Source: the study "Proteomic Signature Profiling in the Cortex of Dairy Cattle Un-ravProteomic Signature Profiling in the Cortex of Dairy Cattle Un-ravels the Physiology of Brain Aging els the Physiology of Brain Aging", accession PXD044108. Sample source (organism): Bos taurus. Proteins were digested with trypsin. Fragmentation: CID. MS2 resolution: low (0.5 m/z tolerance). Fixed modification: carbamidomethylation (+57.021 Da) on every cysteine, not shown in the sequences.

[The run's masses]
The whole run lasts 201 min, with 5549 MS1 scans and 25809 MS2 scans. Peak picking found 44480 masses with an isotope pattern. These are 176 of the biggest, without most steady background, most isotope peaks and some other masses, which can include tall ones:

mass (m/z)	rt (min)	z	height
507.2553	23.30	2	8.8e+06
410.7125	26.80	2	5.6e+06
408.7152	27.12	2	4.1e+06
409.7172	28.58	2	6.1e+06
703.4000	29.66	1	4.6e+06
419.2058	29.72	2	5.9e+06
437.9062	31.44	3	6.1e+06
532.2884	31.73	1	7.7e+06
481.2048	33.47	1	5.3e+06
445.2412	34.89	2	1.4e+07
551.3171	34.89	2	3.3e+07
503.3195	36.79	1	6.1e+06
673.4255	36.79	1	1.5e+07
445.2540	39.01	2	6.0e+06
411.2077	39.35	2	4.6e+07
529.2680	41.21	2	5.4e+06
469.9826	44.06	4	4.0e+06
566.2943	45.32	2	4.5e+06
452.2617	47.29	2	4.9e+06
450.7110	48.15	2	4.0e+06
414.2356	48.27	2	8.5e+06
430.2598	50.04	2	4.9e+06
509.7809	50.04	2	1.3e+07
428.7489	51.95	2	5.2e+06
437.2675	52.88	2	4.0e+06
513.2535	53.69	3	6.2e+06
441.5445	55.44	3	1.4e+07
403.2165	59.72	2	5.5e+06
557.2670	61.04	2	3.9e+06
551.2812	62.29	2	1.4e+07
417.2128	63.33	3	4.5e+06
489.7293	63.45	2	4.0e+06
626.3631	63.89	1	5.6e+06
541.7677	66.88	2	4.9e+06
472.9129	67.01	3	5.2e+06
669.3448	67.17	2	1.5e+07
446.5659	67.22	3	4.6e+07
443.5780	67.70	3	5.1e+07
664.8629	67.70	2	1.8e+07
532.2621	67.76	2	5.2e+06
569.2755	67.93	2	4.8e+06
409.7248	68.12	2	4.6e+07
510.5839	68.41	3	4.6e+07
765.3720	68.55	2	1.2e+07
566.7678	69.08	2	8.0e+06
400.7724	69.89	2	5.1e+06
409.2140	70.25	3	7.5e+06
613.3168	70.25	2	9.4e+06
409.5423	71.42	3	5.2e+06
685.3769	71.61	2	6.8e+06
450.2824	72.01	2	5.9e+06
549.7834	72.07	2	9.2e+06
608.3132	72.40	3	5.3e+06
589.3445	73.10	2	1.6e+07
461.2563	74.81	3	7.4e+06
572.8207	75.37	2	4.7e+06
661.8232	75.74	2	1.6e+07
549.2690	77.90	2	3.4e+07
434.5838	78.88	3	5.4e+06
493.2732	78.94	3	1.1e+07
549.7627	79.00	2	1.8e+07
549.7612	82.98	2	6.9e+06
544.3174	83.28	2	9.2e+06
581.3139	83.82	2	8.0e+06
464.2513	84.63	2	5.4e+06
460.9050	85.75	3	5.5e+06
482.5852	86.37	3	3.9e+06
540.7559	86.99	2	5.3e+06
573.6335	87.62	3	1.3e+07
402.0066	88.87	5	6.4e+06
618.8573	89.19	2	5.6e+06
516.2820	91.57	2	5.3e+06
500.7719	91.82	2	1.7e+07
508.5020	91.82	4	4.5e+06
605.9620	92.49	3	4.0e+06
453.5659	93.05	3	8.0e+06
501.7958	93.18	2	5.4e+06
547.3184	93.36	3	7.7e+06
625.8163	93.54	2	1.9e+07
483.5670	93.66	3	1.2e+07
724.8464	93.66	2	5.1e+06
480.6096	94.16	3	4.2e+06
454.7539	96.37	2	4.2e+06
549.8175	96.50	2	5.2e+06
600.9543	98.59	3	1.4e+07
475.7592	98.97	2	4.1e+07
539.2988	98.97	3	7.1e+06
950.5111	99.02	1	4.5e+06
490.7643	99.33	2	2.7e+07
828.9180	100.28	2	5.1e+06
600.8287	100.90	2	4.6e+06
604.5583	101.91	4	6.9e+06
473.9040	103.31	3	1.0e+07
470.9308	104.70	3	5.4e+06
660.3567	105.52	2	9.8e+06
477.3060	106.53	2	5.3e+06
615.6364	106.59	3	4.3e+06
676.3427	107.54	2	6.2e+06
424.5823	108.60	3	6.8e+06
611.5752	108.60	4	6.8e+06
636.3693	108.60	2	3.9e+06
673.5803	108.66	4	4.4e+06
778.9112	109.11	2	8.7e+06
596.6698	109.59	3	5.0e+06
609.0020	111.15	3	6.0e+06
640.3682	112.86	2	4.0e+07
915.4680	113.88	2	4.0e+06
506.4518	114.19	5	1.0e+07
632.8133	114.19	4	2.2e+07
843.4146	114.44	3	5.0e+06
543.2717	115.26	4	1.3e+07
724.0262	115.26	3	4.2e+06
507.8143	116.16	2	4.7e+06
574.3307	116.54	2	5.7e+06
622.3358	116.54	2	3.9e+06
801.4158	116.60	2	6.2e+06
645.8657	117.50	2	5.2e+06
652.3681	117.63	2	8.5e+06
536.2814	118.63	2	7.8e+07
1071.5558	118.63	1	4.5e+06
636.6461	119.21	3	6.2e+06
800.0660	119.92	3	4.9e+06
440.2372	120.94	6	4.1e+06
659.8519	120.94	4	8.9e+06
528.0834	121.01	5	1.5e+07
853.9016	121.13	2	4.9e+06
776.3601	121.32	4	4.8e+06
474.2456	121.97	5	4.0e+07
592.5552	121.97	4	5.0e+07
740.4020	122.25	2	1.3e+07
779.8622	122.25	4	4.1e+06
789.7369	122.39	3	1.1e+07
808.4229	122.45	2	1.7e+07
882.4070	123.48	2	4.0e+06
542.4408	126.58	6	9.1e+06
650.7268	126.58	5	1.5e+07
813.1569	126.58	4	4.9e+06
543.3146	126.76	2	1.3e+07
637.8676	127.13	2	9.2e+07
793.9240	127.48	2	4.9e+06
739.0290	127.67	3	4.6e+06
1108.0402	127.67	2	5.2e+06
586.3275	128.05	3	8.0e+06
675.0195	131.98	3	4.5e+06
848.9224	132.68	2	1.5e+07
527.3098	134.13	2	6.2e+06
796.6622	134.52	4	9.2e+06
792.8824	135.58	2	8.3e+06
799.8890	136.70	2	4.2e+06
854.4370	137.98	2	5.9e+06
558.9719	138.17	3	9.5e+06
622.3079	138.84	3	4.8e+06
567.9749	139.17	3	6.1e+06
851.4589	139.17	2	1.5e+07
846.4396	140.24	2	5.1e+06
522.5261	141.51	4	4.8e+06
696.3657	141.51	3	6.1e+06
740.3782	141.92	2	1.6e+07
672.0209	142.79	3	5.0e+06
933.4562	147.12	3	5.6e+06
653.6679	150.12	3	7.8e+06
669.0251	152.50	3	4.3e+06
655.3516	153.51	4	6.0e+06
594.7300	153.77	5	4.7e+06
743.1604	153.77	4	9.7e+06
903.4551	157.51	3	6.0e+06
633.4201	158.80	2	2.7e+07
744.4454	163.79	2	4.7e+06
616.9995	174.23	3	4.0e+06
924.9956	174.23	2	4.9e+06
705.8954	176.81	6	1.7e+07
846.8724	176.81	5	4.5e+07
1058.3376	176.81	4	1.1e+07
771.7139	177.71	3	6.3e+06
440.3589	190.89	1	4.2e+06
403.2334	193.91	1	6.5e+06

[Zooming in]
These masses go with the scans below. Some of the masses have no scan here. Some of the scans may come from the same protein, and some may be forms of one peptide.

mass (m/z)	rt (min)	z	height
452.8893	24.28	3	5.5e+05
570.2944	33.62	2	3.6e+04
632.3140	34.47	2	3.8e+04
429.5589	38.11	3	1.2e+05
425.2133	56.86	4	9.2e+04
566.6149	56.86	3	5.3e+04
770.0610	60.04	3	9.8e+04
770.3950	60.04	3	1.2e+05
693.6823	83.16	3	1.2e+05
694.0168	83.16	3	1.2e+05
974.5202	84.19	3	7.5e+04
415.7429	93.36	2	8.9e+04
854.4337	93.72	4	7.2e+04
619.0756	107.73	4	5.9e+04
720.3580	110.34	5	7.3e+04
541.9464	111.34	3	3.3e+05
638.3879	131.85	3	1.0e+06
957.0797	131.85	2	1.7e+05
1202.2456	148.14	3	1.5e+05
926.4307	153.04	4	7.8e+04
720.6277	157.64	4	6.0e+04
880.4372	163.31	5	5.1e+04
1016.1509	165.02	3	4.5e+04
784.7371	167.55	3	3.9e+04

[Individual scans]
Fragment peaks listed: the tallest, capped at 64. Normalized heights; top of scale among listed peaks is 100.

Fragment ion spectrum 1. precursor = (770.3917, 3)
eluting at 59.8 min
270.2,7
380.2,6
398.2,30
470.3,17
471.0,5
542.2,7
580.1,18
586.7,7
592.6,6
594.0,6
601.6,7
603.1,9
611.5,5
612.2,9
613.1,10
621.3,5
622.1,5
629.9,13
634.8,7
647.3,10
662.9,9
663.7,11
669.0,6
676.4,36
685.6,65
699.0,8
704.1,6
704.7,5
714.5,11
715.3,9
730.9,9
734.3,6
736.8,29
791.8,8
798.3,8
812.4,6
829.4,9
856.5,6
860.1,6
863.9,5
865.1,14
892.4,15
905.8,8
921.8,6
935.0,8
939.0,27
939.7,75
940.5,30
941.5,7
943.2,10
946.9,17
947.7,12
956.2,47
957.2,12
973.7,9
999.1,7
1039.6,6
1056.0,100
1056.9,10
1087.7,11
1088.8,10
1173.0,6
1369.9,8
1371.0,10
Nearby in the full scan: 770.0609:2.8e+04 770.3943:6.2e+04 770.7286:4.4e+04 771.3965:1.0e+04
Annotation:
398.2  y4
470.3  y9++
612.2  y12++ or b13-H2O++
621.3  b13++
669.0  y14++
685.6  b14++
704.7  y21+++
714.5  y7
736.8  y22+++
798.3  b16++
892.4  b18++
939.7  y9
940.5  y9 M+1
956.2  b19++
973.7  b9
1056.0  y21++
1087.7  b11
1371.0  b14
Match: TPPQRPAPQGGPGQ(deam)PQGMQPPGK (0.65); alternatively TPPQRPAPQGGPGQPQGMQPPGK with an M+1 precursor (0.20); alternatively TPPQRPAPQGGPGQPQ(deam)GMQPPGK (0.05)

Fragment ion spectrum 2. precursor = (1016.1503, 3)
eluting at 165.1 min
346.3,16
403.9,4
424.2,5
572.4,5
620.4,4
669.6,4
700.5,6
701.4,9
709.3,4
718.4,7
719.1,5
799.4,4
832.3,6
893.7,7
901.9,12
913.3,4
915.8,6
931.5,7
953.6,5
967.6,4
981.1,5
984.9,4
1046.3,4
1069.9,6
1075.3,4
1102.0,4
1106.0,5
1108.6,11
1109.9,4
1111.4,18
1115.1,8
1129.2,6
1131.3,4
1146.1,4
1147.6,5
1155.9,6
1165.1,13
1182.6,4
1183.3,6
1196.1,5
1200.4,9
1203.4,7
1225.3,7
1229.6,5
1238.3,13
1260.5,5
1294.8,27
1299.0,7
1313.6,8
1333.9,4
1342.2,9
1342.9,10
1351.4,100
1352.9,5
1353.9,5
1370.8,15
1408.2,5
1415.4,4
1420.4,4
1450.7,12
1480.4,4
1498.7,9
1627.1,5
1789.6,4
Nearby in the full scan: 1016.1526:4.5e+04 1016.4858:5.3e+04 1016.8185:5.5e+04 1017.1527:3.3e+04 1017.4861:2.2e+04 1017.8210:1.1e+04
Annotation:
346.3  y3
572.4  y5
701.4  y6
718.4  b6
832.3  b7
901.9  y8
1108.6  y21++
1111.4  b10-H2O
1115.1  b21-H2O++
1147.6  y10
1165.1  y22++
1182.6  b11-H2O
1200.4  b11
1238.3  b23++
1294.8  b24++
1313.6  y25-H2O++ or y25-NH3++
1342.2  b25-H2O++
1351.4  b25++
1370.8  b13
1415.4  b26++
1450.7  b27++
1498.7  b14
Match: CDQDAQNPLSAGLQGACLMDTVELLQAK (0.99)

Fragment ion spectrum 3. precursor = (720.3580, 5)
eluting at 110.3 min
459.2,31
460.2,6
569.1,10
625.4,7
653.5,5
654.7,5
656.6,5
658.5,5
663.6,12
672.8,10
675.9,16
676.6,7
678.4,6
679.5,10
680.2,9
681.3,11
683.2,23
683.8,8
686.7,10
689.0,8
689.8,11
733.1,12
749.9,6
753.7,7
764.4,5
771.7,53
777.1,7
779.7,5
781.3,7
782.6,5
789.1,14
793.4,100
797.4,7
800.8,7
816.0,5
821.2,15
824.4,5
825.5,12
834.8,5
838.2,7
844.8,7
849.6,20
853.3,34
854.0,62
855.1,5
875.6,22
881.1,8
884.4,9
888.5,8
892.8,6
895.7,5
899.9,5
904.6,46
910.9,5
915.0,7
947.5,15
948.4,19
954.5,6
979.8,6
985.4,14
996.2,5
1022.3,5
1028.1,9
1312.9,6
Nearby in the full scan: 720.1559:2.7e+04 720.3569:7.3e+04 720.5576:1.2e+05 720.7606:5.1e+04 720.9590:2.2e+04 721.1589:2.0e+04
Annotation:
459.2  y5
460.2  y5 M+1
569.1  y16+++
821.2  b15++
824.4  y8
853.3  y16++
1028.1  y28+++
Match: GENQSPIELNTKEISHDPSLKPWTASYDPGSAK with an M+1 precursor (0.30); alternatively GENQSPIELN(deam)TKEISHDPSLKPWTASYDPGSAK (0.15); alternatively GEN(deam)QSPIELNTKEISHDPSLKPWTASYDPGSAK (0.15); alternatively GENQ(deam)SPIELNTKEISHDPSLKPWTASYDPGSAK (0.10)

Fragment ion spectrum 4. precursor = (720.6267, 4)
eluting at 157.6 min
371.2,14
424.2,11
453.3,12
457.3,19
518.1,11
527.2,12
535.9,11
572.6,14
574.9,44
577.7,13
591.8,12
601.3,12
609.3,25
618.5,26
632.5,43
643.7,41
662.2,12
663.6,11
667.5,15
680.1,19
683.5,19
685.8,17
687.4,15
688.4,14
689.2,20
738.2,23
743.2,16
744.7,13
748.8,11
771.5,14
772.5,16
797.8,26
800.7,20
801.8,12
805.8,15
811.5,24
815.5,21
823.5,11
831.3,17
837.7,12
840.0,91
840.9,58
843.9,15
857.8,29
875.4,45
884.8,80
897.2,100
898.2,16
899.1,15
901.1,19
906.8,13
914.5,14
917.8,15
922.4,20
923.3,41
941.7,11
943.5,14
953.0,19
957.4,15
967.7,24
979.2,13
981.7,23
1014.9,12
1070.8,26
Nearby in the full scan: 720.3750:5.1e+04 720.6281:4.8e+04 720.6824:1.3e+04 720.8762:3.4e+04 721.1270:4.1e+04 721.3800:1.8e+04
Annotation:
371.2  y3
527.2  b5
738.2  y12++
811.5  y13++
840.0  y14++
884.8  y23+++
923.3  b17++
953.0  y16++
957.4  b9-NH3
981.7  y17++
Match: QVGNKTECGLLGFVLDLKQDYEPVR with an M+1 precursor (0.80); alternatively QVGN(deam)KTECGLLGFVLDLKQDYEPVR (0.15)
The extra dalton could be deamidation or an isotope peak.

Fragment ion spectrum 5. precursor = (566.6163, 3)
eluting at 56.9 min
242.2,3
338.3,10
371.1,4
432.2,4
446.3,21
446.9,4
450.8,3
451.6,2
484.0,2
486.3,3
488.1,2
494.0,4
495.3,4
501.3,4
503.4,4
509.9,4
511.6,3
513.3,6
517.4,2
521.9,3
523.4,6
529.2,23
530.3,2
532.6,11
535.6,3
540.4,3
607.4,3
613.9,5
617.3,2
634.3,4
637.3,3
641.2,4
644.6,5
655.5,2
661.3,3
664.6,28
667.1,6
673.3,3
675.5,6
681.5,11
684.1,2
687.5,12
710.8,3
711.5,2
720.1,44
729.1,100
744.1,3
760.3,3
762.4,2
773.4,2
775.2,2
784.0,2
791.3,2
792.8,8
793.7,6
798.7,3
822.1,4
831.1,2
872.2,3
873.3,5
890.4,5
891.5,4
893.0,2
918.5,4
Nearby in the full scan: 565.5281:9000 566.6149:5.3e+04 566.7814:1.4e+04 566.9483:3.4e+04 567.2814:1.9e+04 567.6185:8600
Annotation:
242.2  b2
338.3  y5++
371.1  b3
529.2  y13+++
532.6  y9++
664.6  y11++
720.1  y12-H2O++
729.1  y12++
Match: IKETYGDTDAICRR (0.99)

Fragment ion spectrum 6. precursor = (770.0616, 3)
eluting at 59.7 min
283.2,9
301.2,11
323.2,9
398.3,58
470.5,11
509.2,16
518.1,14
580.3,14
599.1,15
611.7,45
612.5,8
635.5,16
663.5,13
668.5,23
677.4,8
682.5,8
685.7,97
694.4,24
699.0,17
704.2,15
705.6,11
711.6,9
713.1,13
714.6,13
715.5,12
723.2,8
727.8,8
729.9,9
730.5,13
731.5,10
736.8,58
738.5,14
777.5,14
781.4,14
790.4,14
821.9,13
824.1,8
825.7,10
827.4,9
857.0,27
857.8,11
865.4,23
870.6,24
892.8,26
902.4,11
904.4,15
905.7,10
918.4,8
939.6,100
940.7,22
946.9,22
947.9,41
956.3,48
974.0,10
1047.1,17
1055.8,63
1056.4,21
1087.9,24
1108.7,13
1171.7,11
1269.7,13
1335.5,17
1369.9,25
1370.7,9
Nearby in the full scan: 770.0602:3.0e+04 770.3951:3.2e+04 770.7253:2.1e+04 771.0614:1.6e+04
Annotation:
283.2  y3-H2O
301.2  y3
398.3  y4
470.5  y9++
580.3  b5
611.7  y12++
668.5  y14++
677.4  b6
685.7  b14++
714.6  y7
730.5  b7-H2O
736.8  y22+++
781.4  y16++
865.4  y18++
939.6  y9
940.7  y9 M+1
956.3  b19++
1055.8  y21++
1335.5  y14
1369.9  b14
Match: TPPQRPAPQGGPGQPQGMQPPGK (0.90)

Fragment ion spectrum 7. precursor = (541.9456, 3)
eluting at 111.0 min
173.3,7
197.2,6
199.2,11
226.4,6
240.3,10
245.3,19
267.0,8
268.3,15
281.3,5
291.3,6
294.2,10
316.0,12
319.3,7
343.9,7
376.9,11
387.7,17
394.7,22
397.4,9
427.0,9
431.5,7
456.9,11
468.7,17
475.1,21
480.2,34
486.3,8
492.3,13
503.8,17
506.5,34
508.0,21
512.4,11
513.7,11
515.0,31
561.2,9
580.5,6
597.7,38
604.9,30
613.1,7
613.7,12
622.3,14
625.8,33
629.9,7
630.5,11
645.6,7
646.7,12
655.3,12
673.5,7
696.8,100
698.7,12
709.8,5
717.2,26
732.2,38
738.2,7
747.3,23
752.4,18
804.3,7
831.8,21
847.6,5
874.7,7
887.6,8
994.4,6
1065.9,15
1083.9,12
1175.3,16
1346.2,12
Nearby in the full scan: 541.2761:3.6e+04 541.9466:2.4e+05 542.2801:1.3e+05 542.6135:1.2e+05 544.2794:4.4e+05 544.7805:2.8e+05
Annotation:
397.4  b7++
431.5  b4
580.5  b11-H2O++
597.7  y10++
630.5  b6
696.8  y12++
732.2  y6
738.2  y13-H2O++
747.3  y13++
831.8  y7
874.7  b8-H2O
1065.9  y9
Match: MTVVQAYVGDIHYK (0.99)

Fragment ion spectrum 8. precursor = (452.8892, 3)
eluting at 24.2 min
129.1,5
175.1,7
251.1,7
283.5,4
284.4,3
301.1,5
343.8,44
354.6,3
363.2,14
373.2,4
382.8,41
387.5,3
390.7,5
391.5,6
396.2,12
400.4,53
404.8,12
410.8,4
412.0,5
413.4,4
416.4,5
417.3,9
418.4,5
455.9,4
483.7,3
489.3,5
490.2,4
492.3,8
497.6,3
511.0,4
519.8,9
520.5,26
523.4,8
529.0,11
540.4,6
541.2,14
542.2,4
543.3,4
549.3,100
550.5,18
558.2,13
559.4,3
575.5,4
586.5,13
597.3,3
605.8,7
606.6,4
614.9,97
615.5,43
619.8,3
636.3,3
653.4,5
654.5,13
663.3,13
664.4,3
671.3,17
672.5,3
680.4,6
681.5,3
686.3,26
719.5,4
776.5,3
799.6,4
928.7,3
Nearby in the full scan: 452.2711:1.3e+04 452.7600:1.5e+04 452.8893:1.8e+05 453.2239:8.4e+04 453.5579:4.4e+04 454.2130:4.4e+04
Annotation:
175.1  y1
301.1  b3
343.8  y6++
363.2  y3
400.4  y7++
404.8  b7++
492.3  y4
519.8  y9-H2O++
529.0  y9++
541.2  b10++ or b5-NH3
549.3  y5
550.5  y5 M+1
558.2  b5
559.4  b5 M+1
586.5  y10++
614.9  y11++
653.4  b6-H2O
671.3  b6
672.5  b6 M+1
686.3  y6
Match: KGDQELHGESTR (0.99)

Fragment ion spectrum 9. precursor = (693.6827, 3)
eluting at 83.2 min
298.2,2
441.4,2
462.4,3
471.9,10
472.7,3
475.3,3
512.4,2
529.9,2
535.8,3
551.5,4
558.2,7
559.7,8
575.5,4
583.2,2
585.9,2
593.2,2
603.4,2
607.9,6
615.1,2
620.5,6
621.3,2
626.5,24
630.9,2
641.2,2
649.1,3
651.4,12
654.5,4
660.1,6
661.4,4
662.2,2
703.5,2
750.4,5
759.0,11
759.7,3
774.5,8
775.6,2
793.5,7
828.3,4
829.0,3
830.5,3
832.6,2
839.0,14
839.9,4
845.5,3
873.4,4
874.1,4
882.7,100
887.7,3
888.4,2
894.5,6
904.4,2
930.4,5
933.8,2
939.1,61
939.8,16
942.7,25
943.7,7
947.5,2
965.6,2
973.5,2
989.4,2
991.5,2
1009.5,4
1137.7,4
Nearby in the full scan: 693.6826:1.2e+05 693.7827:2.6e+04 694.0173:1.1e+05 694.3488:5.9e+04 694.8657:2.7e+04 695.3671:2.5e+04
Annotation:
462.4  y3
471.9  y8++
575.5  y4
607.9  y11++
626.5  y17+++
651.4  y12++
703.5  y5
759.0  y14++
774.5  y6
775.6  y6 M+1
839.0  y15++
845.5  y7
882.7  y16++
939.1  y17++
942.7  y8
943.7  y8 M+1
1009.5  b10
1137.7  b11
Match: TTLSCQSSGSKPAAQLTWR (0.99)

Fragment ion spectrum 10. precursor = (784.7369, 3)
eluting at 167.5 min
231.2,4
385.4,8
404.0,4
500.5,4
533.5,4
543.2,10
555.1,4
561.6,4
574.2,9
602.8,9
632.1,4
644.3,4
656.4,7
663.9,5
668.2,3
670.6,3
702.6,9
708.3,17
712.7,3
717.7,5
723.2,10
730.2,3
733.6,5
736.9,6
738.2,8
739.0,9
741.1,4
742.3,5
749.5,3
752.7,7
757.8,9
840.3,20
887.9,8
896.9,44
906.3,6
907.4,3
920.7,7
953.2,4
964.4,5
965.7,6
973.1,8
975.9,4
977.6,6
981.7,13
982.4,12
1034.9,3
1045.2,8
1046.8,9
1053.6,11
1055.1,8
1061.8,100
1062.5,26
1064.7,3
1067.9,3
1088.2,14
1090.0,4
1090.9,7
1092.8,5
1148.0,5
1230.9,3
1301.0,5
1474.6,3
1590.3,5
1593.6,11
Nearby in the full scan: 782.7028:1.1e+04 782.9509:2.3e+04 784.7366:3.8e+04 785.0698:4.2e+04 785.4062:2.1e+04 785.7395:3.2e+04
Annotation:
231.2  b2
500.5  y4
543.2  b5-H2O
574.2  y9++
632.1  y10++
656.4  b6-H2O
708.3  y18+++
738.2  y12++
840.3  y14++
896.9  y15++
906.3  y7
907.4  y7 M+1
953.2  y16++
977.6  b9
981.7  y17++
982.4  b17-H2O++
1061.8  y18++
Match: TECGLLGFVLDLKQDYEPVR (0.99)

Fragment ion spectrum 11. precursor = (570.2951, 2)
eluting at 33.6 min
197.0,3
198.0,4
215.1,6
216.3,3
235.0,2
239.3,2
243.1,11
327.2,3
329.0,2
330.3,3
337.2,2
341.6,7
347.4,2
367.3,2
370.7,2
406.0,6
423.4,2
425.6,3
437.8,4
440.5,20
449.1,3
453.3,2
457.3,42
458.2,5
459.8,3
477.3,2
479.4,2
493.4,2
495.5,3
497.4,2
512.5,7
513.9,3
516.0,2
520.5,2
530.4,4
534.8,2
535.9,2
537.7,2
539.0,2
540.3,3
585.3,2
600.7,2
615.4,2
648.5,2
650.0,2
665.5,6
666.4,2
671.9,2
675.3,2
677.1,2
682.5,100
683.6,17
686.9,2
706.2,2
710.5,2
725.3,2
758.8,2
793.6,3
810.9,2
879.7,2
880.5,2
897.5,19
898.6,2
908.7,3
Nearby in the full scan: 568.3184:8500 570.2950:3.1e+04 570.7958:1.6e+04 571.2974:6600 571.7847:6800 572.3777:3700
Annotation:
243.1  b2
330.3  b3
440.5  y8-H2O++
457.3  y4
585.3  y5
682.5  y6
683.6  y6 M+1
897.5  y8
898.6  y8 M+1
Match: LESQPQPQGR (0.99)

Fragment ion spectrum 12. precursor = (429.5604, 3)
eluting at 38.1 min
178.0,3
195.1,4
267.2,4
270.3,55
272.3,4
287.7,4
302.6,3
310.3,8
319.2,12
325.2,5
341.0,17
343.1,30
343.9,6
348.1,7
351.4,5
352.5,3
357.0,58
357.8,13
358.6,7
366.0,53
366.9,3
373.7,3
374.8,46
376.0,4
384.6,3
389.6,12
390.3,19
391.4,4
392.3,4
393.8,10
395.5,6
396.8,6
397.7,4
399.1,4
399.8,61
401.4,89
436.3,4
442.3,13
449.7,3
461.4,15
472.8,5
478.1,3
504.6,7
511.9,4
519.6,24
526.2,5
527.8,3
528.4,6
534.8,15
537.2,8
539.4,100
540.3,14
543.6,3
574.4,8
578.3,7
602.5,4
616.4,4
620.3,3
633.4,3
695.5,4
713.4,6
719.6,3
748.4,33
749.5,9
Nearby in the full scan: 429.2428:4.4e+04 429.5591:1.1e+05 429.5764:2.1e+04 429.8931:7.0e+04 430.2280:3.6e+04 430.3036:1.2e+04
Annotation:
270.3  y5++
272.3  y2
343.1  y3
374.8  b8++
436.3  b5
442.3  y4
539.4  y5
540.3  y5 M+1
620.3  b7
748.4  b8
749.5  b8 M+1
Match: GPHSGPSQPVAPR (0.99)

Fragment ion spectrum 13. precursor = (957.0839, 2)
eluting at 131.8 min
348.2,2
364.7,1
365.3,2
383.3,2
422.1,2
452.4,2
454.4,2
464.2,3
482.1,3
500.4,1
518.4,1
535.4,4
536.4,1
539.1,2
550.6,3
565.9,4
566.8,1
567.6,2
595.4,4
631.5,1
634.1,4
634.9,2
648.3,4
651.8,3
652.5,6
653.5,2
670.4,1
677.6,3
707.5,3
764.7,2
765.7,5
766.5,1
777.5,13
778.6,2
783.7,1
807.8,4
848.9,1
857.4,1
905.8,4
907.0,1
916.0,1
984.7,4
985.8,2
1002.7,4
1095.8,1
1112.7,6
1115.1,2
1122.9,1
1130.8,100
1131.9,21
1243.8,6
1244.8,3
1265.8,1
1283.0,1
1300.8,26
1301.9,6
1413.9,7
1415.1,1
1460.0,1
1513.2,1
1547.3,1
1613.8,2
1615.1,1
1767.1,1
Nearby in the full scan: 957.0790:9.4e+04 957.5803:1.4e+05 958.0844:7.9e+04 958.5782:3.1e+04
Annotation:
454.4  y4
565.9  y10++
567.6  y5
595.4  b6-H2O
652.5  b7-H2O
653.5  b7-H2O M+1
707.5  y13++
765.7  b8-H2O
766.5  b8-H2O M+1
777.5  y7
778.6  y7 M+1
807.8  y15++
905.8  y8
1112.7  y10-H2O
1130.8  y10
1131.9  y10 M+1
1243.8  y11
1244.8  y11 M+1
1300.8  y12
1301.9  y12 M+1
1413.9  y13
1415.1  y13 M+1
1460.0  b14
1767.1  b17
Match: SLVTVLGIPQKPIISGYK (0.99)

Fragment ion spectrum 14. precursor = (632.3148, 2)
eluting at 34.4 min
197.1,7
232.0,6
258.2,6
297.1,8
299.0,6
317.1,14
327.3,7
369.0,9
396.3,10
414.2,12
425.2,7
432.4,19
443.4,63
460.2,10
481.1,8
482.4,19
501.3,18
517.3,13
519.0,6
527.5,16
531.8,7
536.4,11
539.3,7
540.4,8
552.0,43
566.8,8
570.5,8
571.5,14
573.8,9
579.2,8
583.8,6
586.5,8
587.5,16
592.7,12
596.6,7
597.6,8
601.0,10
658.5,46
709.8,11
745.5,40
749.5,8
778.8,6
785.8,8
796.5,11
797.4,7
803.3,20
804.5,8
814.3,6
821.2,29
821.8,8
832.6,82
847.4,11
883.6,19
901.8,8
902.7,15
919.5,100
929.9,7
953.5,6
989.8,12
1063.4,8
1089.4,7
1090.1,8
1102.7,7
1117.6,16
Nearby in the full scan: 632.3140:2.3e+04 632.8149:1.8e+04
Annotation:
258.2  y3-NH3
317.1  a4
327.3  b4-H2O
414.2  b5-H2O
432.4  b5
443.4  y5
460.2  y10++
501.3  b6-H2O
571.5  y6
658.5  y7
745.5  y8
803.3  b9-H2O
832.6  y9
919.5  y10
989.8  b11
1117.6  b13
Match: SSGLSSSSQPAGAK (0.99)

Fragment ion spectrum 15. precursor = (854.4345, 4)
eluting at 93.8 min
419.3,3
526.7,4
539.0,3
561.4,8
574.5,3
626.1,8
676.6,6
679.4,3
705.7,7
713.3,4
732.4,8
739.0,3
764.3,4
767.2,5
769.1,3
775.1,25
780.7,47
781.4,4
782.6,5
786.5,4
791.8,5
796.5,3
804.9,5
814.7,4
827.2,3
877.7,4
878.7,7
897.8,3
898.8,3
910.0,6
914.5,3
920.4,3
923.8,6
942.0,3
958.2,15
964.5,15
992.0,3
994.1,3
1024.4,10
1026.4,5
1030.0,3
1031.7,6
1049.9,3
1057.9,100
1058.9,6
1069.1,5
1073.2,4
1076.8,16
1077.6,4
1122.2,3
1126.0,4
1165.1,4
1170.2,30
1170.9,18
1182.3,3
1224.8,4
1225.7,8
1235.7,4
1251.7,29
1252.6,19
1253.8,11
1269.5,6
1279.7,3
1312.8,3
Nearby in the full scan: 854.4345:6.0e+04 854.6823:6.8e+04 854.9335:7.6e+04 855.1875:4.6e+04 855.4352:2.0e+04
Annotation:
561.4  y5
676.6  y6
780.7  y21+++
878.7  b9
958.2  y27-H2O+++
1057.9  y19++
1076.8  b11
1077.6  b11 M+1
1170.2  y21++
1251.7  y11
1252.6  y11 M+1
1269.5  y23++
Match: AQKPTPPASPTPQPAQERPPSSPVYEDAAPFR (0.90)

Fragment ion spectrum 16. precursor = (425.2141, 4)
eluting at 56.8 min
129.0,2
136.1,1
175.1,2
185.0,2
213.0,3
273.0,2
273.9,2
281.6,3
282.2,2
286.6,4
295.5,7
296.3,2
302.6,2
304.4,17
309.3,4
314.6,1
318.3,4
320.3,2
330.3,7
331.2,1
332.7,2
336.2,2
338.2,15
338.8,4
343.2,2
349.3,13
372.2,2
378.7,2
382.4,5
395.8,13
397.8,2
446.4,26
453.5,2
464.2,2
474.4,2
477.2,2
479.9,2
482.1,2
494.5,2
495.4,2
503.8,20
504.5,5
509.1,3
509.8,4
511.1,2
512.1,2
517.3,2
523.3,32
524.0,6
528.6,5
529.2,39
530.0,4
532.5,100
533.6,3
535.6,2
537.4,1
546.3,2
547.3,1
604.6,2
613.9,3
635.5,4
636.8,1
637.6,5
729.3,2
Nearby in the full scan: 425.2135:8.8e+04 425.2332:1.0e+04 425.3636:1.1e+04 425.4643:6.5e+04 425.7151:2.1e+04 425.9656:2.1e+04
Same neutral mass as scan 5, in a different charge state and at about the same time. Recurring here: that scan's y5++, y9++ and y13+++.
Annotation:
338.2  y5++
343.2  a3
349.3  y9-H2O+++
446.4  y7++
523.3  y9-H2O++ or y13-H2O+++
529.2  y13+++
532.5  y9++
613.9  y10++
635.5  b5
Match: IKETYGDTDAICRR (0.99)

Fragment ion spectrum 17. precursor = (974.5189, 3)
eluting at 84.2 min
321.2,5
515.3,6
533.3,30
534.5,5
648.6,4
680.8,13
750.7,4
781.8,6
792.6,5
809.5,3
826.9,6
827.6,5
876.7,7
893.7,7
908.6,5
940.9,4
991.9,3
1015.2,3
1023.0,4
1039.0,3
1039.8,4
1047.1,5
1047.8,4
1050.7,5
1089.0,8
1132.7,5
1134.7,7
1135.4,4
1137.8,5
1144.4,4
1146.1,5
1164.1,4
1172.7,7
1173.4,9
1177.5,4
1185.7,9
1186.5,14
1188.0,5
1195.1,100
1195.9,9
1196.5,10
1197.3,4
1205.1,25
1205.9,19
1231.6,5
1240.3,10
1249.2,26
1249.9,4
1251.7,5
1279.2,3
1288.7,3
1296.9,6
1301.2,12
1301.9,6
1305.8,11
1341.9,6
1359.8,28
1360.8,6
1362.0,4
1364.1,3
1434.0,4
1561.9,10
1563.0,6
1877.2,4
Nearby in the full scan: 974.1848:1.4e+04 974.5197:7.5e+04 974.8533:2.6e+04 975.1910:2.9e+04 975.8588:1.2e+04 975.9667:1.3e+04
Annotation:
321.2  y3
515.3  y5-H2O
533.3  y5
534.5  y5 M+1
680.8  y13++
781.8  b14++
1015.2  y19++
1134.7  y11
1137.8  b21++
1186.5  b22-H2O++
1195.1  b22++
1205.9  y22++
1240.3  y23-H2O++
1249.2  y23++
1288.7  b12-NH3
1296.9  y24-H2O++
1301.2  b24++
1305.8  b12 or y24++
1561.9  b14
1563.0  b14 M+1
Match: TPILSPQRPLTTQQPQ(deam)SGTLKDPDSSK (0.50); alternatively TPILSPQRPLTTQQ(deam)PQSGTLKDPDSSK (0.30); alternatively TPILSPQRPLTTQ(deam)QPQSGTLKDPDSSK (0.10)
These differ only in where the modification sits.

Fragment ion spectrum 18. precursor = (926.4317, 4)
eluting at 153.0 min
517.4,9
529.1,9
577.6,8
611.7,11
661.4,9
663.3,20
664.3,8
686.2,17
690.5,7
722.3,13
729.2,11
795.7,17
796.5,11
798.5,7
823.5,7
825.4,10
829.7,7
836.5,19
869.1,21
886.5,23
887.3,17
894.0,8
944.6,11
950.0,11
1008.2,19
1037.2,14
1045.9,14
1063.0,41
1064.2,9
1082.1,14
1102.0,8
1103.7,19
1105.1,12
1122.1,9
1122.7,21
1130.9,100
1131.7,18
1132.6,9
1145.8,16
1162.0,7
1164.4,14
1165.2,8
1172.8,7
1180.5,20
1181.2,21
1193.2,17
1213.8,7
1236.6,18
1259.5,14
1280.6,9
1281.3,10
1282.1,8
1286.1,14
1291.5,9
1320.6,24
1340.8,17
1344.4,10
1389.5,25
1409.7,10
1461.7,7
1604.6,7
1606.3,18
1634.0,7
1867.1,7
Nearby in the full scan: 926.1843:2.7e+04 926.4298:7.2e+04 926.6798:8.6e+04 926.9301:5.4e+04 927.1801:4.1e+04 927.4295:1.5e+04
Annotation:
886.5  b7
1008.2  b17++
1102.0  y17++
1130.9  y18++
1180.5  y19++
1236.6  y20++
1280.6  y21++
1320.6  y11-H2O
Match: LHLDEDYPCSLVGNWNTWYGEQDQAVHLWR with an M+1 precursor (0.50); alternatively LHLDEDYPCSLVGNWN(deam)TWYGEQDQAVHLWR (0.15); alternatively LHLDEDYPCSLVGN(deam)WNTWYGEQDQAVHLWR (0.10); alternatively LHLDEDYPCSLVGNWNTWYGEQDQ(deam)AVHLWR (0.05)

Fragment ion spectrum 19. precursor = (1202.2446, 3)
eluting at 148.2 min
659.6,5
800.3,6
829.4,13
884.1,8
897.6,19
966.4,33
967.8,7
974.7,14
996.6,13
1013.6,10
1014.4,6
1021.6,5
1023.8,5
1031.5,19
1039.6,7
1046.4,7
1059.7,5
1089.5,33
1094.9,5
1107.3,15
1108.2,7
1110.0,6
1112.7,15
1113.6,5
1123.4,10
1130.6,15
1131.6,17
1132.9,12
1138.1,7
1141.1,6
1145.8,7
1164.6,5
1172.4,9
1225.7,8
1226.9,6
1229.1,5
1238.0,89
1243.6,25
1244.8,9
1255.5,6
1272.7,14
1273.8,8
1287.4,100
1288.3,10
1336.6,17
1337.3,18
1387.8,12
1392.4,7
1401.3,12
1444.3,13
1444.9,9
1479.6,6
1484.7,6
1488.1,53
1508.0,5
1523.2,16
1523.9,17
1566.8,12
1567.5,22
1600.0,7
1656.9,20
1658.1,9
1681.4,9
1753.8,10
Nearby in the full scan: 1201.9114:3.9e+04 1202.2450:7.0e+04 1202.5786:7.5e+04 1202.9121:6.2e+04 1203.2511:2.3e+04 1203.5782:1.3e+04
Annotation:
897.6  y7
966.4  y16++
974.7  b19++
996.6  y8
1013.6  b10-H2O
1014.4  b10-H2O M+1
1031.5  b10
1130.6  b11
1132.9  y20++
1225.7  b12-H2O
1238.0  y22++
1243.6  b12
1272.7  y10
1273.8  y10 M+1
1287.4  y23++
1336.6  y24++
1387.8  y11
1444.3  y26++
1484.7  y12-H2O
1488.1  y27++
1523.2  y28++
1566.8  y29++
1656.9  y14
Match: DGLWSASSQVVLPSSSAFQGPDDYLVCEVQHPK with an M+1 precursor (0.60); alternatively DGLWSASSQVVLPSSSAFQ(deam)GPDDYLVCEVQHPK (0.20)
The extra dalton could be deamidation or an isotope peak.

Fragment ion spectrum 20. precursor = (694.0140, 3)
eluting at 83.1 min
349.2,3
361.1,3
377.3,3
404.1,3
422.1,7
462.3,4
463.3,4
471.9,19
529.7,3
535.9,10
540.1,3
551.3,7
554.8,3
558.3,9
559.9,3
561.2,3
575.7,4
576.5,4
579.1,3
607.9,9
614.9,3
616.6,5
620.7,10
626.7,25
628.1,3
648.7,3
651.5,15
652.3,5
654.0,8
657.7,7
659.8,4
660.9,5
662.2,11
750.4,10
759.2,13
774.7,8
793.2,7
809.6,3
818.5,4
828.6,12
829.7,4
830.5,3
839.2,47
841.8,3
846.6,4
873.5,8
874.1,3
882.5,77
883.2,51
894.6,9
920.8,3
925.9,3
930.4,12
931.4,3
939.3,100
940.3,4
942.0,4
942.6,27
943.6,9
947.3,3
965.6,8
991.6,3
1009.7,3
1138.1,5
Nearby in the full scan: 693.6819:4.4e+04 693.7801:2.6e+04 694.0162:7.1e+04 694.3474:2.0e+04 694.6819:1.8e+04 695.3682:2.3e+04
Annotation:
361.1  y2
462.3  y3
471.9  y8++
535.9  y9++
558.3  y4-NH3
607.9  y11++
626.7  y17+++
651.5  y12++
759.2  y14++
774.7  y6
809.6  b16++
839.2  y15++
873.5  y16-H2O++
882.5  y16++
930.4  y17-NH3++ or y17-H2O++
939.3  y17++
942.6  y8
943.6  y8 M+1
Match: TTLSCQSSGSKPAAQLTWR with an M+1 precursor (0.65); alternatively TTLSCQ(deam)SSGSKPAAQLTWR (0.20)
The extra dalton could be deamidation or an isotope peak.

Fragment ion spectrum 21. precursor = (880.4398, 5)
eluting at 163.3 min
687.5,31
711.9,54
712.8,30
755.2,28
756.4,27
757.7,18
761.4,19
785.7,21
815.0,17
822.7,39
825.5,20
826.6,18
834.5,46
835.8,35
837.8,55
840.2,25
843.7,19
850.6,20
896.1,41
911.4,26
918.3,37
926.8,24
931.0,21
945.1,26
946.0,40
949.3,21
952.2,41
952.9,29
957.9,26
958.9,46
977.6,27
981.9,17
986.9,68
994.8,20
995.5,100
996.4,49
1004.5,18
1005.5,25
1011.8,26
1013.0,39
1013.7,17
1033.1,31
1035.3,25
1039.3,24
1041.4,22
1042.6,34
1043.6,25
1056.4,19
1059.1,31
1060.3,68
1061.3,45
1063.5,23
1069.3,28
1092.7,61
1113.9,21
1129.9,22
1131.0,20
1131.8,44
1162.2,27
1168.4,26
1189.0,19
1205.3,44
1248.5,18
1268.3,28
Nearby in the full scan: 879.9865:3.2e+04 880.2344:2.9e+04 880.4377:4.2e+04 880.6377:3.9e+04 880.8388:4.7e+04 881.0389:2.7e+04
Annotation: none made
Match: unknown

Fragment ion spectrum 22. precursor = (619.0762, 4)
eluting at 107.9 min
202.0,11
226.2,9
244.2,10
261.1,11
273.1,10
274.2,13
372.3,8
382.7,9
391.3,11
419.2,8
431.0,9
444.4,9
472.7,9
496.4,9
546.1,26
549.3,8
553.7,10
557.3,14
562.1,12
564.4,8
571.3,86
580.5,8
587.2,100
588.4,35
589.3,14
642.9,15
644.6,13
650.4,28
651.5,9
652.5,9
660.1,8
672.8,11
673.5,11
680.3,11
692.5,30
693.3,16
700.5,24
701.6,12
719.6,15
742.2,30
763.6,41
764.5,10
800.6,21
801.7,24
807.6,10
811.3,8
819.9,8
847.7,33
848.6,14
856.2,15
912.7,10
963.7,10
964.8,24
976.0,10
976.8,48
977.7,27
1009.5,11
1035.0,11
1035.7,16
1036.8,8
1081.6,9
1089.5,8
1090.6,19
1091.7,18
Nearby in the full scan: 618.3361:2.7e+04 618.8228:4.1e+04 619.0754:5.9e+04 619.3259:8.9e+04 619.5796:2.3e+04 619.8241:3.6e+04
Annotation:
226.2  a2
274.2  y2
372.3  y3-NH3
431.0  b8++
496.4  b9++
571.3  y15+++
642.9  y11++
692.5  y12++
742.2  y13++
763.6  b7
764.5  b7 M+1
800.6  b15++
807.6  y14++
856.2  y15++
1090.6  b10
Match: RPEGPPEPMVVVPVDVEKEDVR (0.90)

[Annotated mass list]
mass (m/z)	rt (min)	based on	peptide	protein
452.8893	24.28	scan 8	KGDQELHGESTR	CADM3
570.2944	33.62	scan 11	LESQPQPQGR	BSN
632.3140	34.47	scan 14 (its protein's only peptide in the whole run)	SSGLSSSSQPAGAK	ARHGAP44 (rests on one peptide)
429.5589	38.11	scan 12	GPHSGPSQPVAPR	BSN
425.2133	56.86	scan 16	IKETYGDTDAICRR	ATP2B2
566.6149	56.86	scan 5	IKETYGDTDAICRR	ATP2B2
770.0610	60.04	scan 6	TPPQRPAPQGGPGQPQGMQPPGK	SYN2
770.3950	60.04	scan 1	TPPQRPAPQGGPGQ(deam)PQGMQPPGK (modification uncertain)	SYN2
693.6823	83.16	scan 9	TTLSCQSSGSKPAAQLTWR	CADM3
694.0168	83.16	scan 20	TTLSCQSSGSKPAAQLTWR with an M+1 precursor (uncertain)	CADM3
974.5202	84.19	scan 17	TPILSPQRPLTTQQPQ(deam)SGTLKDPDSSK (site uncertain)	SYN2
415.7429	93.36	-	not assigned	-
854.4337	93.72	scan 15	AQKPTPPASPTPQPAQERPPSSPVYEDAAPFR	CTTN
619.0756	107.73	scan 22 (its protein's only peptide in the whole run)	RPEGPPEPMVVVPVDVEKEDVR	PTK2B (rests on one peptide)
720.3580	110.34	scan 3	GENQSPIELNTKEISHDPSLKPWTASYDPGSAK with an M+1 precursor (only a guess)	CA3, if the peptide is right
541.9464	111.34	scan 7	MTVVQAYVGDIHYK	ATP2B2
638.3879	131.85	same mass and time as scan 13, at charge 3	SLVTVLGIPQKPIISGYK	CADM3
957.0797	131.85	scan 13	SLVTVLGIPQKPIISGYK	CADM3
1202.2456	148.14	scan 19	DGLWSASSQVVLPSSSAFQGPDDYLVCEVQHPK with an M+1 precursor (uncertain)	Ig mu chain C region (A0A3Q1M032), if the peptide is right
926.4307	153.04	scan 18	LHLDEDYPCSLVGNWNTWYGEQDQAVHLWR with an M+1 precursor (only a guess)	NIPSNAP1, if the peptide is right
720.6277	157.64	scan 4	QVGNKTECGLLGFVLDLKQDYEPVR with an M+1 precursor (uncertain)	ATP2B2
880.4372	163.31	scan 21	not assigned	-
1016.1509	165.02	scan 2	CDQDAQNPLSAGLQGACLMDTVELLQAK	DCTN2
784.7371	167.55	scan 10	TECGLLGFVLDLKQDYEPVR	ATP2B2

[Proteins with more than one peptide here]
- Scans 1, 6 and 17: 2 peptides of Synapsin-2 (SYN2, A0AAA9SUQ0). These scans cover residues 424-473 of its 587 residues.
- Scans 4, 5, 7, 10 and 16: 4 peptides of Calcium-transporting ATPase (ATP2B2, A0AAA9TEJ1). These scans cover residues 46-59, 509-522 and 564-588 of its 1243 residues.
- Scans 8, 9, 13 and 20: 3 peptides of Cell adhesion molecule 3 (CADM3, A0A3Q1M7P7). These scans cover residues 159-176 and 185-215 of its 435 residues.
- Scans 11 and 12: 2 peptides of Bassoon presynaptic cytomatrix protein (BSN, E1BMN9). These scans cover residues 1199-1211 and 3728-3737 of its 3914 residues.